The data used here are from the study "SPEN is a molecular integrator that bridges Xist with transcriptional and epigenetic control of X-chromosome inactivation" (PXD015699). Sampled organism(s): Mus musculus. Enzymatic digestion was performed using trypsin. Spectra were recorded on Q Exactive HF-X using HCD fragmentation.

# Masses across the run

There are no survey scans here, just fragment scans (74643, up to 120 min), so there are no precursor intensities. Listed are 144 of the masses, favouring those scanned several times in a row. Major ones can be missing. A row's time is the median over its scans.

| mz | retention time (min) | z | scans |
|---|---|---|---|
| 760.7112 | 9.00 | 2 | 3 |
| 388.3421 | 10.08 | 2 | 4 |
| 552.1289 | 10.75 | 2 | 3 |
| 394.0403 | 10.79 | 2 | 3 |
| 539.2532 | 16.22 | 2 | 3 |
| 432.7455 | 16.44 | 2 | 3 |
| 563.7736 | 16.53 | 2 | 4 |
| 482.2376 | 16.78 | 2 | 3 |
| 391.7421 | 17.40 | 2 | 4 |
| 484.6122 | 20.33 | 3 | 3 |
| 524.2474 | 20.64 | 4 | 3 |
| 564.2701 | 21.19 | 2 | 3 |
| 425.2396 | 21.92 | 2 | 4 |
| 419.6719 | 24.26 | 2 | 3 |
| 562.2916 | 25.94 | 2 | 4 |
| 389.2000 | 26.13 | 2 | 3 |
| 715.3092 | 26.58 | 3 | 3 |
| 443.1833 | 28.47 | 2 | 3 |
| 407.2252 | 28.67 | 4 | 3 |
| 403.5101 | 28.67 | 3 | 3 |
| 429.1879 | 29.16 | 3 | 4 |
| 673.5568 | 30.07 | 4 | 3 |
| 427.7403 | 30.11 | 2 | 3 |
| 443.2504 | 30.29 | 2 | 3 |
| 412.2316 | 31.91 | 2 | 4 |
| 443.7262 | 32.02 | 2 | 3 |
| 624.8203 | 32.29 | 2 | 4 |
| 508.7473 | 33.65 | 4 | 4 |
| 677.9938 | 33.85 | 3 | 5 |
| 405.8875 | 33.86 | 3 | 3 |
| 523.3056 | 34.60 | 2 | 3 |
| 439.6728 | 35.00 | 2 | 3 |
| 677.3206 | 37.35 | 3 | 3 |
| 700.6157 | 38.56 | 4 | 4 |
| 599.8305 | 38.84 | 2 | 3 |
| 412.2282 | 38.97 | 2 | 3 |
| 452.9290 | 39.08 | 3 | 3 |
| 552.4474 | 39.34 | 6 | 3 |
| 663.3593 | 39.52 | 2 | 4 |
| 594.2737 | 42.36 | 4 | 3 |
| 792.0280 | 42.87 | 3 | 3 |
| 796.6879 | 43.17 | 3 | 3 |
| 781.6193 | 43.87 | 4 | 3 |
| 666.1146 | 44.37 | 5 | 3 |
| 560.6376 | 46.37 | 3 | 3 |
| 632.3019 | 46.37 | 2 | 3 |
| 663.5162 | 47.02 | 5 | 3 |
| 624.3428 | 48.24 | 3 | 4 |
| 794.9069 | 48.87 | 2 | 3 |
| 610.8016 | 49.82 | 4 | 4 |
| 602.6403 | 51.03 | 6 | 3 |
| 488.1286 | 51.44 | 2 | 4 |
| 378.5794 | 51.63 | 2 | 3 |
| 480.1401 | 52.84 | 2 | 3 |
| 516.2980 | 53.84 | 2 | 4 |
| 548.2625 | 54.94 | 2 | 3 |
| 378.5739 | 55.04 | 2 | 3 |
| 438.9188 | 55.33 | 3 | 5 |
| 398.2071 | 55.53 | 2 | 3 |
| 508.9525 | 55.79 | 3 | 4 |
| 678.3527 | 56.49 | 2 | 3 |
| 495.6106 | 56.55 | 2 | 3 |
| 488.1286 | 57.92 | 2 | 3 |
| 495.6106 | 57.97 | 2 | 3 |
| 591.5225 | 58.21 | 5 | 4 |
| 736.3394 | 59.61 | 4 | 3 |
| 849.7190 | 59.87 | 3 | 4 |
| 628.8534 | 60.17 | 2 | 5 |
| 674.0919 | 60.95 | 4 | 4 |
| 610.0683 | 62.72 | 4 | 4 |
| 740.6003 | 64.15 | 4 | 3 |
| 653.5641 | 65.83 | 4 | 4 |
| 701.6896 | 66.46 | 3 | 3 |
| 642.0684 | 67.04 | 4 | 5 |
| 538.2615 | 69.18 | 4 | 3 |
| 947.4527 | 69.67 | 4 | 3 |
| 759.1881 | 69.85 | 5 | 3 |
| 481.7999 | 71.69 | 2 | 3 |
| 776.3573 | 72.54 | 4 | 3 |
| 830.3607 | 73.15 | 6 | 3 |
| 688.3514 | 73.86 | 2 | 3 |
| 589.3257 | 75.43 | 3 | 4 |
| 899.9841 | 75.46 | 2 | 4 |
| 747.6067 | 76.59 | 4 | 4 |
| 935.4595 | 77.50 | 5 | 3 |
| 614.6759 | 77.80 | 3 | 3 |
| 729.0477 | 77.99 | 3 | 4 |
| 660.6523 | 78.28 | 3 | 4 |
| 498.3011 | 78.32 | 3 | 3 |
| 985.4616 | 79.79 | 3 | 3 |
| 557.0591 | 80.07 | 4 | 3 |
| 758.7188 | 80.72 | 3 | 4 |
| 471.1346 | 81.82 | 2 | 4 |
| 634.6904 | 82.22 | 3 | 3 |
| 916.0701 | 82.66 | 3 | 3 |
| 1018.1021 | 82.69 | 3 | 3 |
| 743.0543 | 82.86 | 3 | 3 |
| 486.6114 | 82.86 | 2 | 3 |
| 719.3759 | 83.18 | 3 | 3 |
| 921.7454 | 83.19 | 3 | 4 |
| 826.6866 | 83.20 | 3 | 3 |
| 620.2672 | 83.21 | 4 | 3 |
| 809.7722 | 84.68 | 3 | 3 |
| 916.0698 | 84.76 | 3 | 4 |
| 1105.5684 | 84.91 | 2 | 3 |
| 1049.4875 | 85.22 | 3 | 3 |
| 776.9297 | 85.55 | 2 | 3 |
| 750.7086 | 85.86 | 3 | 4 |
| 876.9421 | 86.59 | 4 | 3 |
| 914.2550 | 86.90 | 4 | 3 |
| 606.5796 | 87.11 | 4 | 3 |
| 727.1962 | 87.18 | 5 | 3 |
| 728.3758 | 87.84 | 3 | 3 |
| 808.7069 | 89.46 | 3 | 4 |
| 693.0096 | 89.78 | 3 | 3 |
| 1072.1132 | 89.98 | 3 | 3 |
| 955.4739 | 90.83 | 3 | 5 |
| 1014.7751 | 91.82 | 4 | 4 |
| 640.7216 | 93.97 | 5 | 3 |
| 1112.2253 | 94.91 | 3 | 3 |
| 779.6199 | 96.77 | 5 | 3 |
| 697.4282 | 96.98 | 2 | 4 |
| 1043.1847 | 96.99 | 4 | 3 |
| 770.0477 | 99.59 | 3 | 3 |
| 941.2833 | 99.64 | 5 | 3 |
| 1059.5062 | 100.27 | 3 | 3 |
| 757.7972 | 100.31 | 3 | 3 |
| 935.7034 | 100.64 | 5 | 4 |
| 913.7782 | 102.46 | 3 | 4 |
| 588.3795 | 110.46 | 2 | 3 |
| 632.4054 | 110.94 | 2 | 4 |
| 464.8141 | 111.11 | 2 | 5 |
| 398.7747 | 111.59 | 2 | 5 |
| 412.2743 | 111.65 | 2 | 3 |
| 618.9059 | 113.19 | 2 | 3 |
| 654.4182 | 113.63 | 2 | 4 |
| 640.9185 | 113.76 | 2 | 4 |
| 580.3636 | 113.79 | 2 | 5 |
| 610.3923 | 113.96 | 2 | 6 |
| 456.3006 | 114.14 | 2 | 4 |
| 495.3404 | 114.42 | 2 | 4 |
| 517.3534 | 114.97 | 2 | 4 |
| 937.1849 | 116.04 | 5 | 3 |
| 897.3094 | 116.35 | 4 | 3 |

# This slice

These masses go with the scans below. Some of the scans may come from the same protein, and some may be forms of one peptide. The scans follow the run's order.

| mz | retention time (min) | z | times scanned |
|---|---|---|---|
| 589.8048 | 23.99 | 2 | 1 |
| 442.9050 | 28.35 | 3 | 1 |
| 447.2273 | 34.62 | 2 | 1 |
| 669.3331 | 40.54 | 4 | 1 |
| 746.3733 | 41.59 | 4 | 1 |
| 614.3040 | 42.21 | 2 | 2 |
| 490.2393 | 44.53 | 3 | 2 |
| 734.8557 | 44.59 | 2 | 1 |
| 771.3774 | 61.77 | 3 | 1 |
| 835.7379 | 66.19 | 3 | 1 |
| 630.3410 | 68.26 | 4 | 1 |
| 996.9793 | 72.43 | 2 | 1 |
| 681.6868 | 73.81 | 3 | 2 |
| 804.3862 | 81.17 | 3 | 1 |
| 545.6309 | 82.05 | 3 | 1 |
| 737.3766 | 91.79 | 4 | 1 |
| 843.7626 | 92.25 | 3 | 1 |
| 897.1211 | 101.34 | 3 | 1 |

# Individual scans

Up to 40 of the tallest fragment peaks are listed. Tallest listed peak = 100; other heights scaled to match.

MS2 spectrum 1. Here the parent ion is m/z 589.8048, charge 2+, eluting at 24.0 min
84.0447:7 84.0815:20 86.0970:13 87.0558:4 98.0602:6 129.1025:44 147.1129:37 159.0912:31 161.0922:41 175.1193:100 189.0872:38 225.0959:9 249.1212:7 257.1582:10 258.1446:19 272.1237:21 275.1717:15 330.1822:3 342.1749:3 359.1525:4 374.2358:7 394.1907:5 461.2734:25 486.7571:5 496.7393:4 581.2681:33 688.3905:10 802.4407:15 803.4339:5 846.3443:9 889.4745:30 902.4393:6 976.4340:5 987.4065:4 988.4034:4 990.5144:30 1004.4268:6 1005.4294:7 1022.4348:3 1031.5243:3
Best hit: STTSNNLSVQK (0.99)
Ion assignments: 84.0447: Imm-Q-NH3, 84.0815: Imm-K-NH3, 86.0970: Imm-L/I, 87.0558: Imm-N, 129.1025: y1-H2O, 147.1129: y1, 161.0922: a2, 189.0872: b2, 258.1446: y2-NH3, 272.1237: b3-H2O, 275.1717: y2, 342.1749: int NNL, 359.1525: b4-H2O, 374.2358: y3, 461.2734: y4, 486.7571: y9-H2O^2, 688.3905: y6, 802.4407: y7, 889.4745: y8, 990.5144: y9

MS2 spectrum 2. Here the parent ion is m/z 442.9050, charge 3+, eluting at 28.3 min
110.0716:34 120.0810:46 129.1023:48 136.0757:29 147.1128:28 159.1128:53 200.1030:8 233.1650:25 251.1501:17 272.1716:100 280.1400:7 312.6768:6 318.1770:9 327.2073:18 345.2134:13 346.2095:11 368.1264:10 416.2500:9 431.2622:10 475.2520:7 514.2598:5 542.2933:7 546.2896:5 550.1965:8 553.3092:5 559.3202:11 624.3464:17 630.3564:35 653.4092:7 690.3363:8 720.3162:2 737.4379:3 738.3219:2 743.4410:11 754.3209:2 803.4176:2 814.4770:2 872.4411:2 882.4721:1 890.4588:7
Best hit: SVIHSLGSAEAQK (0.99)
Ion assignments: 110.0716: Imm-H, 129.1023: y1-H2O, 147.1128: y1, 159.1128: a2, 346.2095: y3, 475.2520: y4, 514.2598: y10^2, 546.2896: y5, 690.3363: y7, 803.4176: y8, 872.4411: y9-H2O, 890.4588: y9
Another precursor seems to contribute: AAIAQLNGK [z=2] - 318.1770: y3, 431.2622: y4, 559.3202: y5, 630.3564: y6, 743.4410: y7, 814.4770: y8

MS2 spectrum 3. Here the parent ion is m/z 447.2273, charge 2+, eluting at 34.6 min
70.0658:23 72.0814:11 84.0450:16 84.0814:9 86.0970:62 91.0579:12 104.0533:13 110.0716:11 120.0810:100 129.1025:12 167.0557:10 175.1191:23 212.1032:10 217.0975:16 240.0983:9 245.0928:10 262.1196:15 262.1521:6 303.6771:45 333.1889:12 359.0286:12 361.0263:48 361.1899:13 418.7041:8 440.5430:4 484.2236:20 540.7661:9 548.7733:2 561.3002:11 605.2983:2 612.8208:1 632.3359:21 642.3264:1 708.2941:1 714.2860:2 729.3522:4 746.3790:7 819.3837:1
Best hit: FNADLASR (0.99)
Ion assignments: 86.0970: Imm-L/I, 120.0810: Imm-F, 175.1191: y1, 245.0928: b2-NH3, 262.1196: b2, 262.1521: y2, 333.1889: y3, 561.3002: y5, 632.3359: y6, 729.3522: y7-NH3, 746.3790: y7

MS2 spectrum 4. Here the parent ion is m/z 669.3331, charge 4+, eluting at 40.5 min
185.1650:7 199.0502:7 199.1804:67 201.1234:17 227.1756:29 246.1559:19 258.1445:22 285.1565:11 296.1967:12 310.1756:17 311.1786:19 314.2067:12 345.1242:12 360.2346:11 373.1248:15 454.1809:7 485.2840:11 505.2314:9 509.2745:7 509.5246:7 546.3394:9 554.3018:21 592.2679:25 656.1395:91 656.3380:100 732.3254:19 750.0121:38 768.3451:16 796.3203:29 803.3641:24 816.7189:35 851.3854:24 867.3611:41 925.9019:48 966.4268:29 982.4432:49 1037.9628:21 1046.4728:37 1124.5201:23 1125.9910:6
Best hit: LLSLGVQLAEDDRHSHMTQGHSSR (0.90)
Ion assignments: 199.1804: a2, 227.1756: b2, 258.1445: int SLG, 285.1565: int GVQ, 296.1967: b3-H2O, 314.2067: b3, 750.0121: y20^3, 768.3451: y13^2, 816.7189: y22^3, 925.9019: y16^2, 982.4432: y17^2, 1037.9628: y18-NH3^2, 1046.4728: y18^2, 1124.5201: y20^2

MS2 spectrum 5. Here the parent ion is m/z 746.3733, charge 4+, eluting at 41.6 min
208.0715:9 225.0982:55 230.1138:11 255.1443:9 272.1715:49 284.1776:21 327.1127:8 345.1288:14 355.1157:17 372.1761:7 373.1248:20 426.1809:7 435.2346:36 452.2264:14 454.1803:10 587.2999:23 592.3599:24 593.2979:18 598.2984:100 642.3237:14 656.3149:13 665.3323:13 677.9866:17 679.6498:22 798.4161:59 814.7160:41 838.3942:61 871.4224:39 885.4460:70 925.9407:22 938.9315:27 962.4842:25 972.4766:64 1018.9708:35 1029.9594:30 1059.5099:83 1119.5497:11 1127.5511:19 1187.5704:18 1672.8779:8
Best hit: SHGGLGFSKPRPVAESSTQSSSSIYYPR (0.90)
Ion assignments: 225.0982: b2, 230.1138: int TQ, 255.1443: y2-NH3, 272.1715: y2, 372.1761: b8^2, 435.2346: y3, 452.2264: b5, 598.2984: y4, 656.3149: b7, 798.4161: y6, 885.4460: y7, 962.4842: b19^2, 972.4766: y8, 1059.5099: y9, 1127.5511: b23-H2O^2, 1187.5704: y10

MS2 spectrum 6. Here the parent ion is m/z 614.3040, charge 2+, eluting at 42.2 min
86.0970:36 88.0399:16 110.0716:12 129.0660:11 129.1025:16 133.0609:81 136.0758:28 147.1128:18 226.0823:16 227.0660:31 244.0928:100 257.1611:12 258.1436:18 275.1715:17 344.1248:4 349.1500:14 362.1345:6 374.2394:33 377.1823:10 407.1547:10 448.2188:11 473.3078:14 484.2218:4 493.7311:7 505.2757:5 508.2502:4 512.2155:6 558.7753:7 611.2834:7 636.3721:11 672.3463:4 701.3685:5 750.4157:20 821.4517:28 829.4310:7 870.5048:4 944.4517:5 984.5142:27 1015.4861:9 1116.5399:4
Best hit: DQYANYVVQK (0.99)
Ion assignments: 88.0399: a1, 129.1025: y1-H2O, 136.0758: Imm-Y, 147.1128: y1, 226.0823: b2-H2O, 227.0660: b2-NH3, 244.0928: b2, 257.1611: y2-H2O, 258.1436: y2-NH3, 275.1715: y2, 349.1500: int YAN, 374.2394: y3, 377.1823: int NYV, 407.1547: b3, 448.2188: int ANYV, 473.3078: y4, 512.2155: int YANY, 636.3721: y5, 750.4157: y6, 821.4517: y7, 984.5142: y8

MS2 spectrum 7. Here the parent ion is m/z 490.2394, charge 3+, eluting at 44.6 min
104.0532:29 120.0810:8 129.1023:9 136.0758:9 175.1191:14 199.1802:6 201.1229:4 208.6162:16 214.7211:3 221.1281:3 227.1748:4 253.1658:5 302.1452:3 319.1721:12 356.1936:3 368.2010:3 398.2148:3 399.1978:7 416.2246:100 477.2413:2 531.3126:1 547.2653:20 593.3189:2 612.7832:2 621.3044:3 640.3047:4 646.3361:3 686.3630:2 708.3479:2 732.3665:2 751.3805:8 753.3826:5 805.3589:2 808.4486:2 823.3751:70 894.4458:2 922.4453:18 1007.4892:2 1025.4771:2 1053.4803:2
Best hit: LRYGMSDVMPSGR (0.99)
Ion assignments: 104.0532: Imm-M, 136.0758: Imm-Y, 175.1191: y1, 208.6162: y4^2, 253.1658: b2-NH3, 302.1452: y3-NH3, 319.1721: y3, 398.2148: y4-H2O, 399.1978: y4-NH3, 416.2246: y4, 547.2653: y5, 646.3361: y6, 708.3479: b6, 805.3589: b7-H2O, 823.3751: b7, 894.4458: a8, 922.4453: b8, 1053.4803: b9

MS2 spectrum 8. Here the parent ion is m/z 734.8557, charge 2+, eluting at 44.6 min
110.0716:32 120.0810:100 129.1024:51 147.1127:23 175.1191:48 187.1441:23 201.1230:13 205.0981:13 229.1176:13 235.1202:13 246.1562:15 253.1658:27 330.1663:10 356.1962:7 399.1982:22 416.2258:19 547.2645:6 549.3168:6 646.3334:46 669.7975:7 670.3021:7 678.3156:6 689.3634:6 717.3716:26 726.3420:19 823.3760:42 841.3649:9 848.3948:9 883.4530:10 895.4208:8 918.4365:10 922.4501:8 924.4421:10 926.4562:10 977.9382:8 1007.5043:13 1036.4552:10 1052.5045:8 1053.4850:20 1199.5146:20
The same neutral mass as scan 7, in a different charge state and at about the same time. Shared peaks include scan 7's b7, b8, b9, y1, y4, y5 and y6.
Best hit: LRYGMSDVMPSGR (0.99)
Ion assignments: 175.1191: y1, 253.1658: b2-NH3, 399.1982: y4-NH3, 416.2258: y4, 547.2645: y5, 646.3334: y6, 669.7975: y12-NH3^2, 670.3021: y12-NH3^2 13C, 678.3156: y12^2, 726.3420: precursor-NH3^2, 823.3760: b7, 848.3948: y8, 922.4501: b8, 1036.4552: y10, 1053.4850: b9, 1199.5146: y11

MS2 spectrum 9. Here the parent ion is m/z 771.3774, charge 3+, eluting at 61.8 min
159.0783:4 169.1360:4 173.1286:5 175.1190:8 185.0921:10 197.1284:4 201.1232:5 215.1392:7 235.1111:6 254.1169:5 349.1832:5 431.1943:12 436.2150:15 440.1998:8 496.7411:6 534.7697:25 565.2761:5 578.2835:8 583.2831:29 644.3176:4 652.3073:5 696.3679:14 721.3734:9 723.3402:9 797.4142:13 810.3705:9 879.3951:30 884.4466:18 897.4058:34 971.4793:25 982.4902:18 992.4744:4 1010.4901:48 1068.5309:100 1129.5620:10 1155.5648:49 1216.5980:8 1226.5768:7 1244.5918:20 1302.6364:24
Best hit: YRSASSASSLFSPSSTLFSSSR (0.99)
Ion assignments: 159.0783: int SA, 173.1286: int SL-CO, 175.1190: y1, 185.0921: int SP, 197.1284: int TL-H2O, 201.1232: int SL, 215.1392: int TL, 349.1832: y3, 436.2150: y4, 440.1998: b9-H2O^2, 496.7411: b10-H2O^2, 534.7697: y10^2, 565.2761: b5, 578.2835: y11^2, 583.2831: y5, 652.3073: b6, 696.3679: y6, 723.3402: b7, 797.4142: y7, 810.3705: b8, 879.3951: b9-H2O, 884.4466: y8, 897.4058: b9, 971.4793: y9, 982.4902: a10, 992.4744: b10-H2O, 1010.4901: b10, 1068.5309: y10, 1155.5648: y11, 1216.5980: a12, 1226.5768: b12-H2O, 1244.5918: b12, 1302.6364: y12

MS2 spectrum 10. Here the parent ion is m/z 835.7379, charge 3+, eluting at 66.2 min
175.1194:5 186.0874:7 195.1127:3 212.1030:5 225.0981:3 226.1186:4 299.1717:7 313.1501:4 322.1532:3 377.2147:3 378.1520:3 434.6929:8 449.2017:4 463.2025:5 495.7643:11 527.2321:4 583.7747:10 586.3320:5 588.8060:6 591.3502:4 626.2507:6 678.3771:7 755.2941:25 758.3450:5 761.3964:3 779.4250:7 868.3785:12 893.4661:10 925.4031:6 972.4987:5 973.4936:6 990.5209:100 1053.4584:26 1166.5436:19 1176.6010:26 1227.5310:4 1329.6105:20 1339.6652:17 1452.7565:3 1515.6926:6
Best hit: HSESNAELGQLYWPNTSTLTTR (0.99)
Ion assignments: 175.1194: y1, 186.0874: int NA, 212.1030: int PN, 225.0981: b2, 299.1717: int LGQ, 313.1501: int PNT, 377.2147: y3, 378.1520: b7^2, 434.6929: b8^2, 463.2025: b9^2, 495.7643: y9^2, 527.2321: b10^2, 583.7747: b11^2, 588.8060: y10^2, 591.3502: y5, 626.2507: b6, 678.3771: y6, 755.2941: b7, 758.3450: b13^2, 779.4250: y7, 868.3785: b8, 893.4661: y8, 925.4031: b9, 973.4936: y9-NH3, 990.5209: y9, 1053.4584: b10, 1166.5436: b11, 1176.6010: y10, 1329.6105: b12, 1339.6652: y11, 1452.7565: y12, 1515.6926: b13

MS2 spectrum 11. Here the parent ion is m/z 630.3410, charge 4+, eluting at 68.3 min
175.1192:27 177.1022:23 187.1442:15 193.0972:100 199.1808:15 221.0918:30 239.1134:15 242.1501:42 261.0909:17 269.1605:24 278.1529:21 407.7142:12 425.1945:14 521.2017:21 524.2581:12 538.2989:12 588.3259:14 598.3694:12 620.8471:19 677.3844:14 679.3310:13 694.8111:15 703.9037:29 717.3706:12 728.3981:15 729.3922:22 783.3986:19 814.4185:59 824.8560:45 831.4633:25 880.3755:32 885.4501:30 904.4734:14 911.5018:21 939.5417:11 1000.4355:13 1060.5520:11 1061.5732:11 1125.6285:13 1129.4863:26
Best hit: GYIWTHVGPTPAITIKETVANHL (0.90)
Ion assignments: 193.0972: a2, 221.0918: b2, 269.1605: y2, 425.1945: int WTH, 524.2581: int WTHV, 703.9037: y13^2, 783.3986: y7, 831.4633: y16^2, 911.5018: y8, 1125.6285: y10

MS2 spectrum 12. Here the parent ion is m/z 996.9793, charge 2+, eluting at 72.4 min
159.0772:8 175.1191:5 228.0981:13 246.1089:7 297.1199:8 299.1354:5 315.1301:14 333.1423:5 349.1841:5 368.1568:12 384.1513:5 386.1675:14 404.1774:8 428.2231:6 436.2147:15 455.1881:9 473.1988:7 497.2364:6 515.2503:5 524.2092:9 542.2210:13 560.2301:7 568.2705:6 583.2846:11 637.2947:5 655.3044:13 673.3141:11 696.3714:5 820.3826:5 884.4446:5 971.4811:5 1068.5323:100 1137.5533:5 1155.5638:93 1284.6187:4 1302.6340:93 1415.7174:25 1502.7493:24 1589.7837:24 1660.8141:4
Against scan 9, the neutral mass is about 319.17 Da lighter. Shared peaks include scan 9's y4, y5, y6, y8, y9, y10, y11 and y12. Moved by the same mass: scan 9's b5 to 246.1089 (b3 here), b6 to 333.1423 (b4 here), b7 to 404.1774 (b5 here).
Best hit: SASSASSLFSPSSTLFSSSR (0.99)
Ion assignments: 159.0772: b2, 175.1191: y1, 228.0981: b3-H2O, 246.1089: b3, 315.1301: b4-H2O, 333.1423: b4, 349.1841: y3, 386.1675: b5-H2O, 404.1774: b5, 436.2147: y4, 473.1988: b6-H2O, 560.2301: b7-H2O, 583.2846: y5, 673.3141: b8-H2O, 696.3714: y6, 820.3826: b9-H2O, 884.4446: y8, 971.4811: y9, 1068.5323: y10, 1137.5533: y11-H2O, 1155.5638: y11, 1284.6187: y12-H2O, 1302.6340: y12, 1415.7174: y13, 1502.7493: y14, 1589.7837: y15, 1660.8141: y16

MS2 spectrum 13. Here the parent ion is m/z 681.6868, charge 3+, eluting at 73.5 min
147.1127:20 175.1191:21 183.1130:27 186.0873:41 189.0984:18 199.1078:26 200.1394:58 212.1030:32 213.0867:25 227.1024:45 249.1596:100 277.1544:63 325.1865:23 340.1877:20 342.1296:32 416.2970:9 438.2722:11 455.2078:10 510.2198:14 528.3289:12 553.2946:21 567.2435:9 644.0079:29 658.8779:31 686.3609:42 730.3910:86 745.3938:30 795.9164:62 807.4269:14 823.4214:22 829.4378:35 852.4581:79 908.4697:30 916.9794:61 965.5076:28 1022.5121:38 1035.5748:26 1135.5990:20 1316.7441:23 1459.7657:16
Best hit: GGGQANVPNLLNTMMELRK (0.90)
Ion assignments: 147.1127: y1, 200.1394: y3-NH3^2, 325.1865: int PNL, 416.2970: y3, 438.2722: int PNLL, 567.2435: b7-NH3, 730.3910: y12^2, 807.4269: y6, 908.4697: b10, 1022.5121: y8, 1135.5990: b12, 1459.7657: y12

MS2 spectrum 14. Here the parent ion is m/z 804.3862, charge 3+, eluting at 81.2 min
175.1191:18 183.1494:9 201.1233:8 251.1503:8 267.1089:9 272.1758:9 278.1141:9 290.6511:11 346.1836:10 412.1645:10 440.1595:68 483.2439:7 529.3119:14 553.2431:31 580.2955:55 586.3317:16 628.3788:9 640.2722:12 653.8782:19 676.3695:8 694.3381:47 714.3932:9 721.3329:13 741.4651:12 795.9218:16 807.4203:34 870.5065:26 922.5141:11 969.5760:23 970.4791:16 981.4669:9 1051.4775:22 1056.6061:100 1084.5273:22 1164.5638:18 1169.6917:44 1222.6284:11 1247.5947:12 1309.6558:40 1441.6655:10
Best hit: KVFSDVMEDLYNYINPHNGR (0.99)
Ion assignments: 175.1191: y1, 290.6511: y5^2, 346.1836: y3, 483.2439: y4, 580.2955: y5, 676.3695: b6, 694.3381: y6, 721.3329: b12^2, 970.4791: y8, 1051.4775: b9, 1084.5273: y9, 1164.5638: b10, 1247.5947: y10, 1441.6655: b12

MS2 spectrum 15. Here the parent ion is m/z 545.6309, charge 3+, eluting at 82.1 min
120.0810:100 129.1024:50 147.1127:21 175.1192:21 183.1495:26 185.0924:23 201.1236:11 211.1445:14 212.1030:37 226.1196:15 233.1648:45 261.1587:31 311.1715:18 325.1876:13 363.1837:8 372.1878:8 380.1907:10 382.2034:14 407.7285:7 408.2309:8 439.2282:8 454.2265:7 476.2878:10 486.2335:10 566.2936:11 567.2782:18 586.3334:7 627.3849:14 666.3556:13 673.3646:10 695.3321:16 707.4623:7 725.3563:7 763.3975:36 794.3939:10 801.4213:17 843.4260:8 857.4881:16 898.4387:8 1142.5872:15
Best hit: FILPNVSTPVSDAFK (0.90)
Ion assignments: 120.0810: Imm-F, 129.1024: y1-H2O, 147.1127: y1, 233.1648: a2, 261.1587: b2, 311.1715: int PNV, 325.1876: int LPN, 382.2034: y7^2, 567.2782: y5, 763.3975: y7

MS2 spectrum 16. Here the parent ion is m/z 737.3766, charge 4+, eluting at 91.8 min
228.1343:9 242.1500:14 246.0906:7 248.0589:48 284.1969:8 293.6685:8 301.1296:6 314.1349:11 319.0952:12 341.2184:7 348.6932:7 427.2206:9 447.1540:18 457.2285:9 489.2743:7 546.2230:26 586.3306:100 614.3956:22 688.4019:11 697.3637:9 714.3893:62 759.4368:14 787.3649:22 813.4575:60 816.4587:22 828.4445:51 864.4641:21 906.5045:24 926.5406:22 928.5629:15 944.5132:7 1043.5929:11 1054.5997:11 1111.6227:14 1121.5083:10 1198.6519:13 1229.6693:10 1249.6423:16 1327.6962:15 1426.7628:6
Best hit: GILQYDMWNVAPTDLWDWKPLKEK (0.90)
Ion assignments: 284.1969: b3, 828.4445: y13^2, 928.5629: y7, 1043.5929: y8, 1121.5083: b9, 1229.6693: y9

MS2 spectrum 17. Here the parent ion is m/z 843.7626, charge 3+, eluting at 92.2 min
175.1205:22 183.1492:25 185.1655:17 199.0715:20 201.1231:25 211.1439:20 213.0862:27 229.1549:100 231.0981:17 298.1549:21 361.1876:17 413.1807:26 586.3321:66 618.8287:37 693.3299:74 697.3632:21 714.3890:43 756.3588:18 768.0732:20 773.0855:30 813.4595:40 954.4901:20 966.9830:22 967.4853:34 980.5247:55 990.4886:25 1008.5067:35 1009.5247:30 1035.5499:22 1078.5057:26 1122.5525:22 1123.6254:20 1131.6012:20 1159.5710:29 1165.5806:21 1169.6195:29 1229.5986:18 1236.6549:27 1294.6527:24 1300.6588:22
Best hit: unassigned

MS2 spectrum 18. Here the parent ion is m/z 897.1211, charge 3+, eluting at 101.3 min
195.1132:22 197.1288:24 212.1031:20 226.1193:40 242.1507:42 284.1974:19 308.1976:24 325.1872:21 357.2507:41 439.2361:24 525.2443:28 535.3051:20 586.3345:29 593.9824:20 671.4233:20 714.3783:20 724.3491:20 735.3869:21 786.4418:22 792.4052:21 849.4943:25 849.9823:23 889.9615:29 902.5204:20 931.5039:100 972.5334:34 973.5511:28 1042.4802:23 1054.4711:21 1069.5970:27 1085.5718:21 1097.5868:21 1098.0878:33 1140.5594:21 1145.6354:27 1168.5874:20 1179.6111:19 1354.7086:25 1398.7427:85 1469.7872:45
Relative to scan 16, this peptide measures about 257.14 Da lighter. The peaks in common include scan 16's b3. Moved by the same mass: that scan's y7 to 671.4233 (y5 here), y8 to 786.4418 (y6 here), y9 to 972.5334 (y7 here).
Best hit: GILQYDMWNVAPTDLWDWKPLK (0.90)
Ion assignments: 284.1974: b3, 357.2507: y3, 671.4233: y5, 735.3869: y12^2, 786.4418: y6, 972.5334: y7, 1398.7427: y11, 1469.7872: y12

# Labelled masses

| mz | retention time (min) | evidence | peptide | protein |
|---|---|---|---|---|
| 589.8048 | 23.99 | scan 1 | STTSNNLSVQK | Peg3 |
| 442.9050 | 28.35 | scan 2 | SVIHSLGSAEAQK | Peg3 |
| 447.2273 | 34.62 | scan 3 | FNADLASR | Peg3 |
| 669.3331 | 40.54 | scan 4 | LLSLGVQLAEDDRHSHMTQGHSSR | Peg3 |
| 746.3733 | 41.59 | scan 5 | SHGGLGFSKPRPVAESSTQSSSSIYYPR | Peg3 |
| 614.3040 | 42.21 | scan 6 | DQYANYVVQK | Pum1 (or a close relative) |
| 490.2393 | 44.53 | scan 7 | LRYGMSDVMPSGR | Pum1 |
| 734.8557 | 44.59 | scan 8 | LRYGMSDVMPSGR | Pum1 |
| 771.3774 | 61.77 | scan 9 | YRSASSASSLFSPSSTLFSSSR | Pum1 |
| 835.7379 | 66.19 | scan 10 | HSESNAELGQLYWPNTSTLTTR | Chd7 |
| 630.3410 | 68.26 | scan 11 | GYIWTHVGPTPAITIKETVANHL | Gatad1 |
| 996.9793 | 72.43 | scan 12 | SASSASSLFSPSSTLFSSSR | Pum1 |
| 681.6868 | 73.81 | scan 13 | GGGQANVPNLLNTMMELRK | Chd7 |
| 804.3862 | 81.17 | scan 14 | KVFSDVMEDLYNYINPHNGR | Rrm1 |
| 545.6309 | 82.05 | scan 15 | FILPNVSTPVSDAFK | Chd7 |
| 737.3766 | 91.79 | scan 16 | GILQYDMWNVAPTDLWDWKPLKEK | Rrm1 |
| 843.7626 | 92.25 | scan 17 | no label | - |
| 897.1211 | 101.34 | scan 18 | GILQYDMWNVAPTDLWDWKPLK | Rrm1 |

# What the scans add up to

- Scans 1, 2, 3, 4 and 5: 5 peptides of Paternally-expressed gene 3 protein (Peg3, Q3URU2). These scans cover residues 129-152, 253-260, 663-703 and 920-930 of its 1571 residues.
- Scans 6, 7, 8, 9 and 12: 4 peptides of Pumilio homolog 1 (Pum1, Q80U78). These scans cover residues 796-830 and 1121-1130 of its 1189 residues. 1 of the peptides could also come from a close relative.
- Scans 10, 13 and 15: 3 peptides of Chromodomain-helicase-DNA-binding protein 7 (Chd7, A2AJK6). These scans cover residues 1222-1240, 1881-1902 and 2454-2468 of its 2986 residues.
- Scans 14, 16 and 18: 3 peptides of Ribonucleoside-diphosphate reductase large subunit (Rrm1, P07742). These scans cover residues 92-111 and 564-587 of its 792 residues.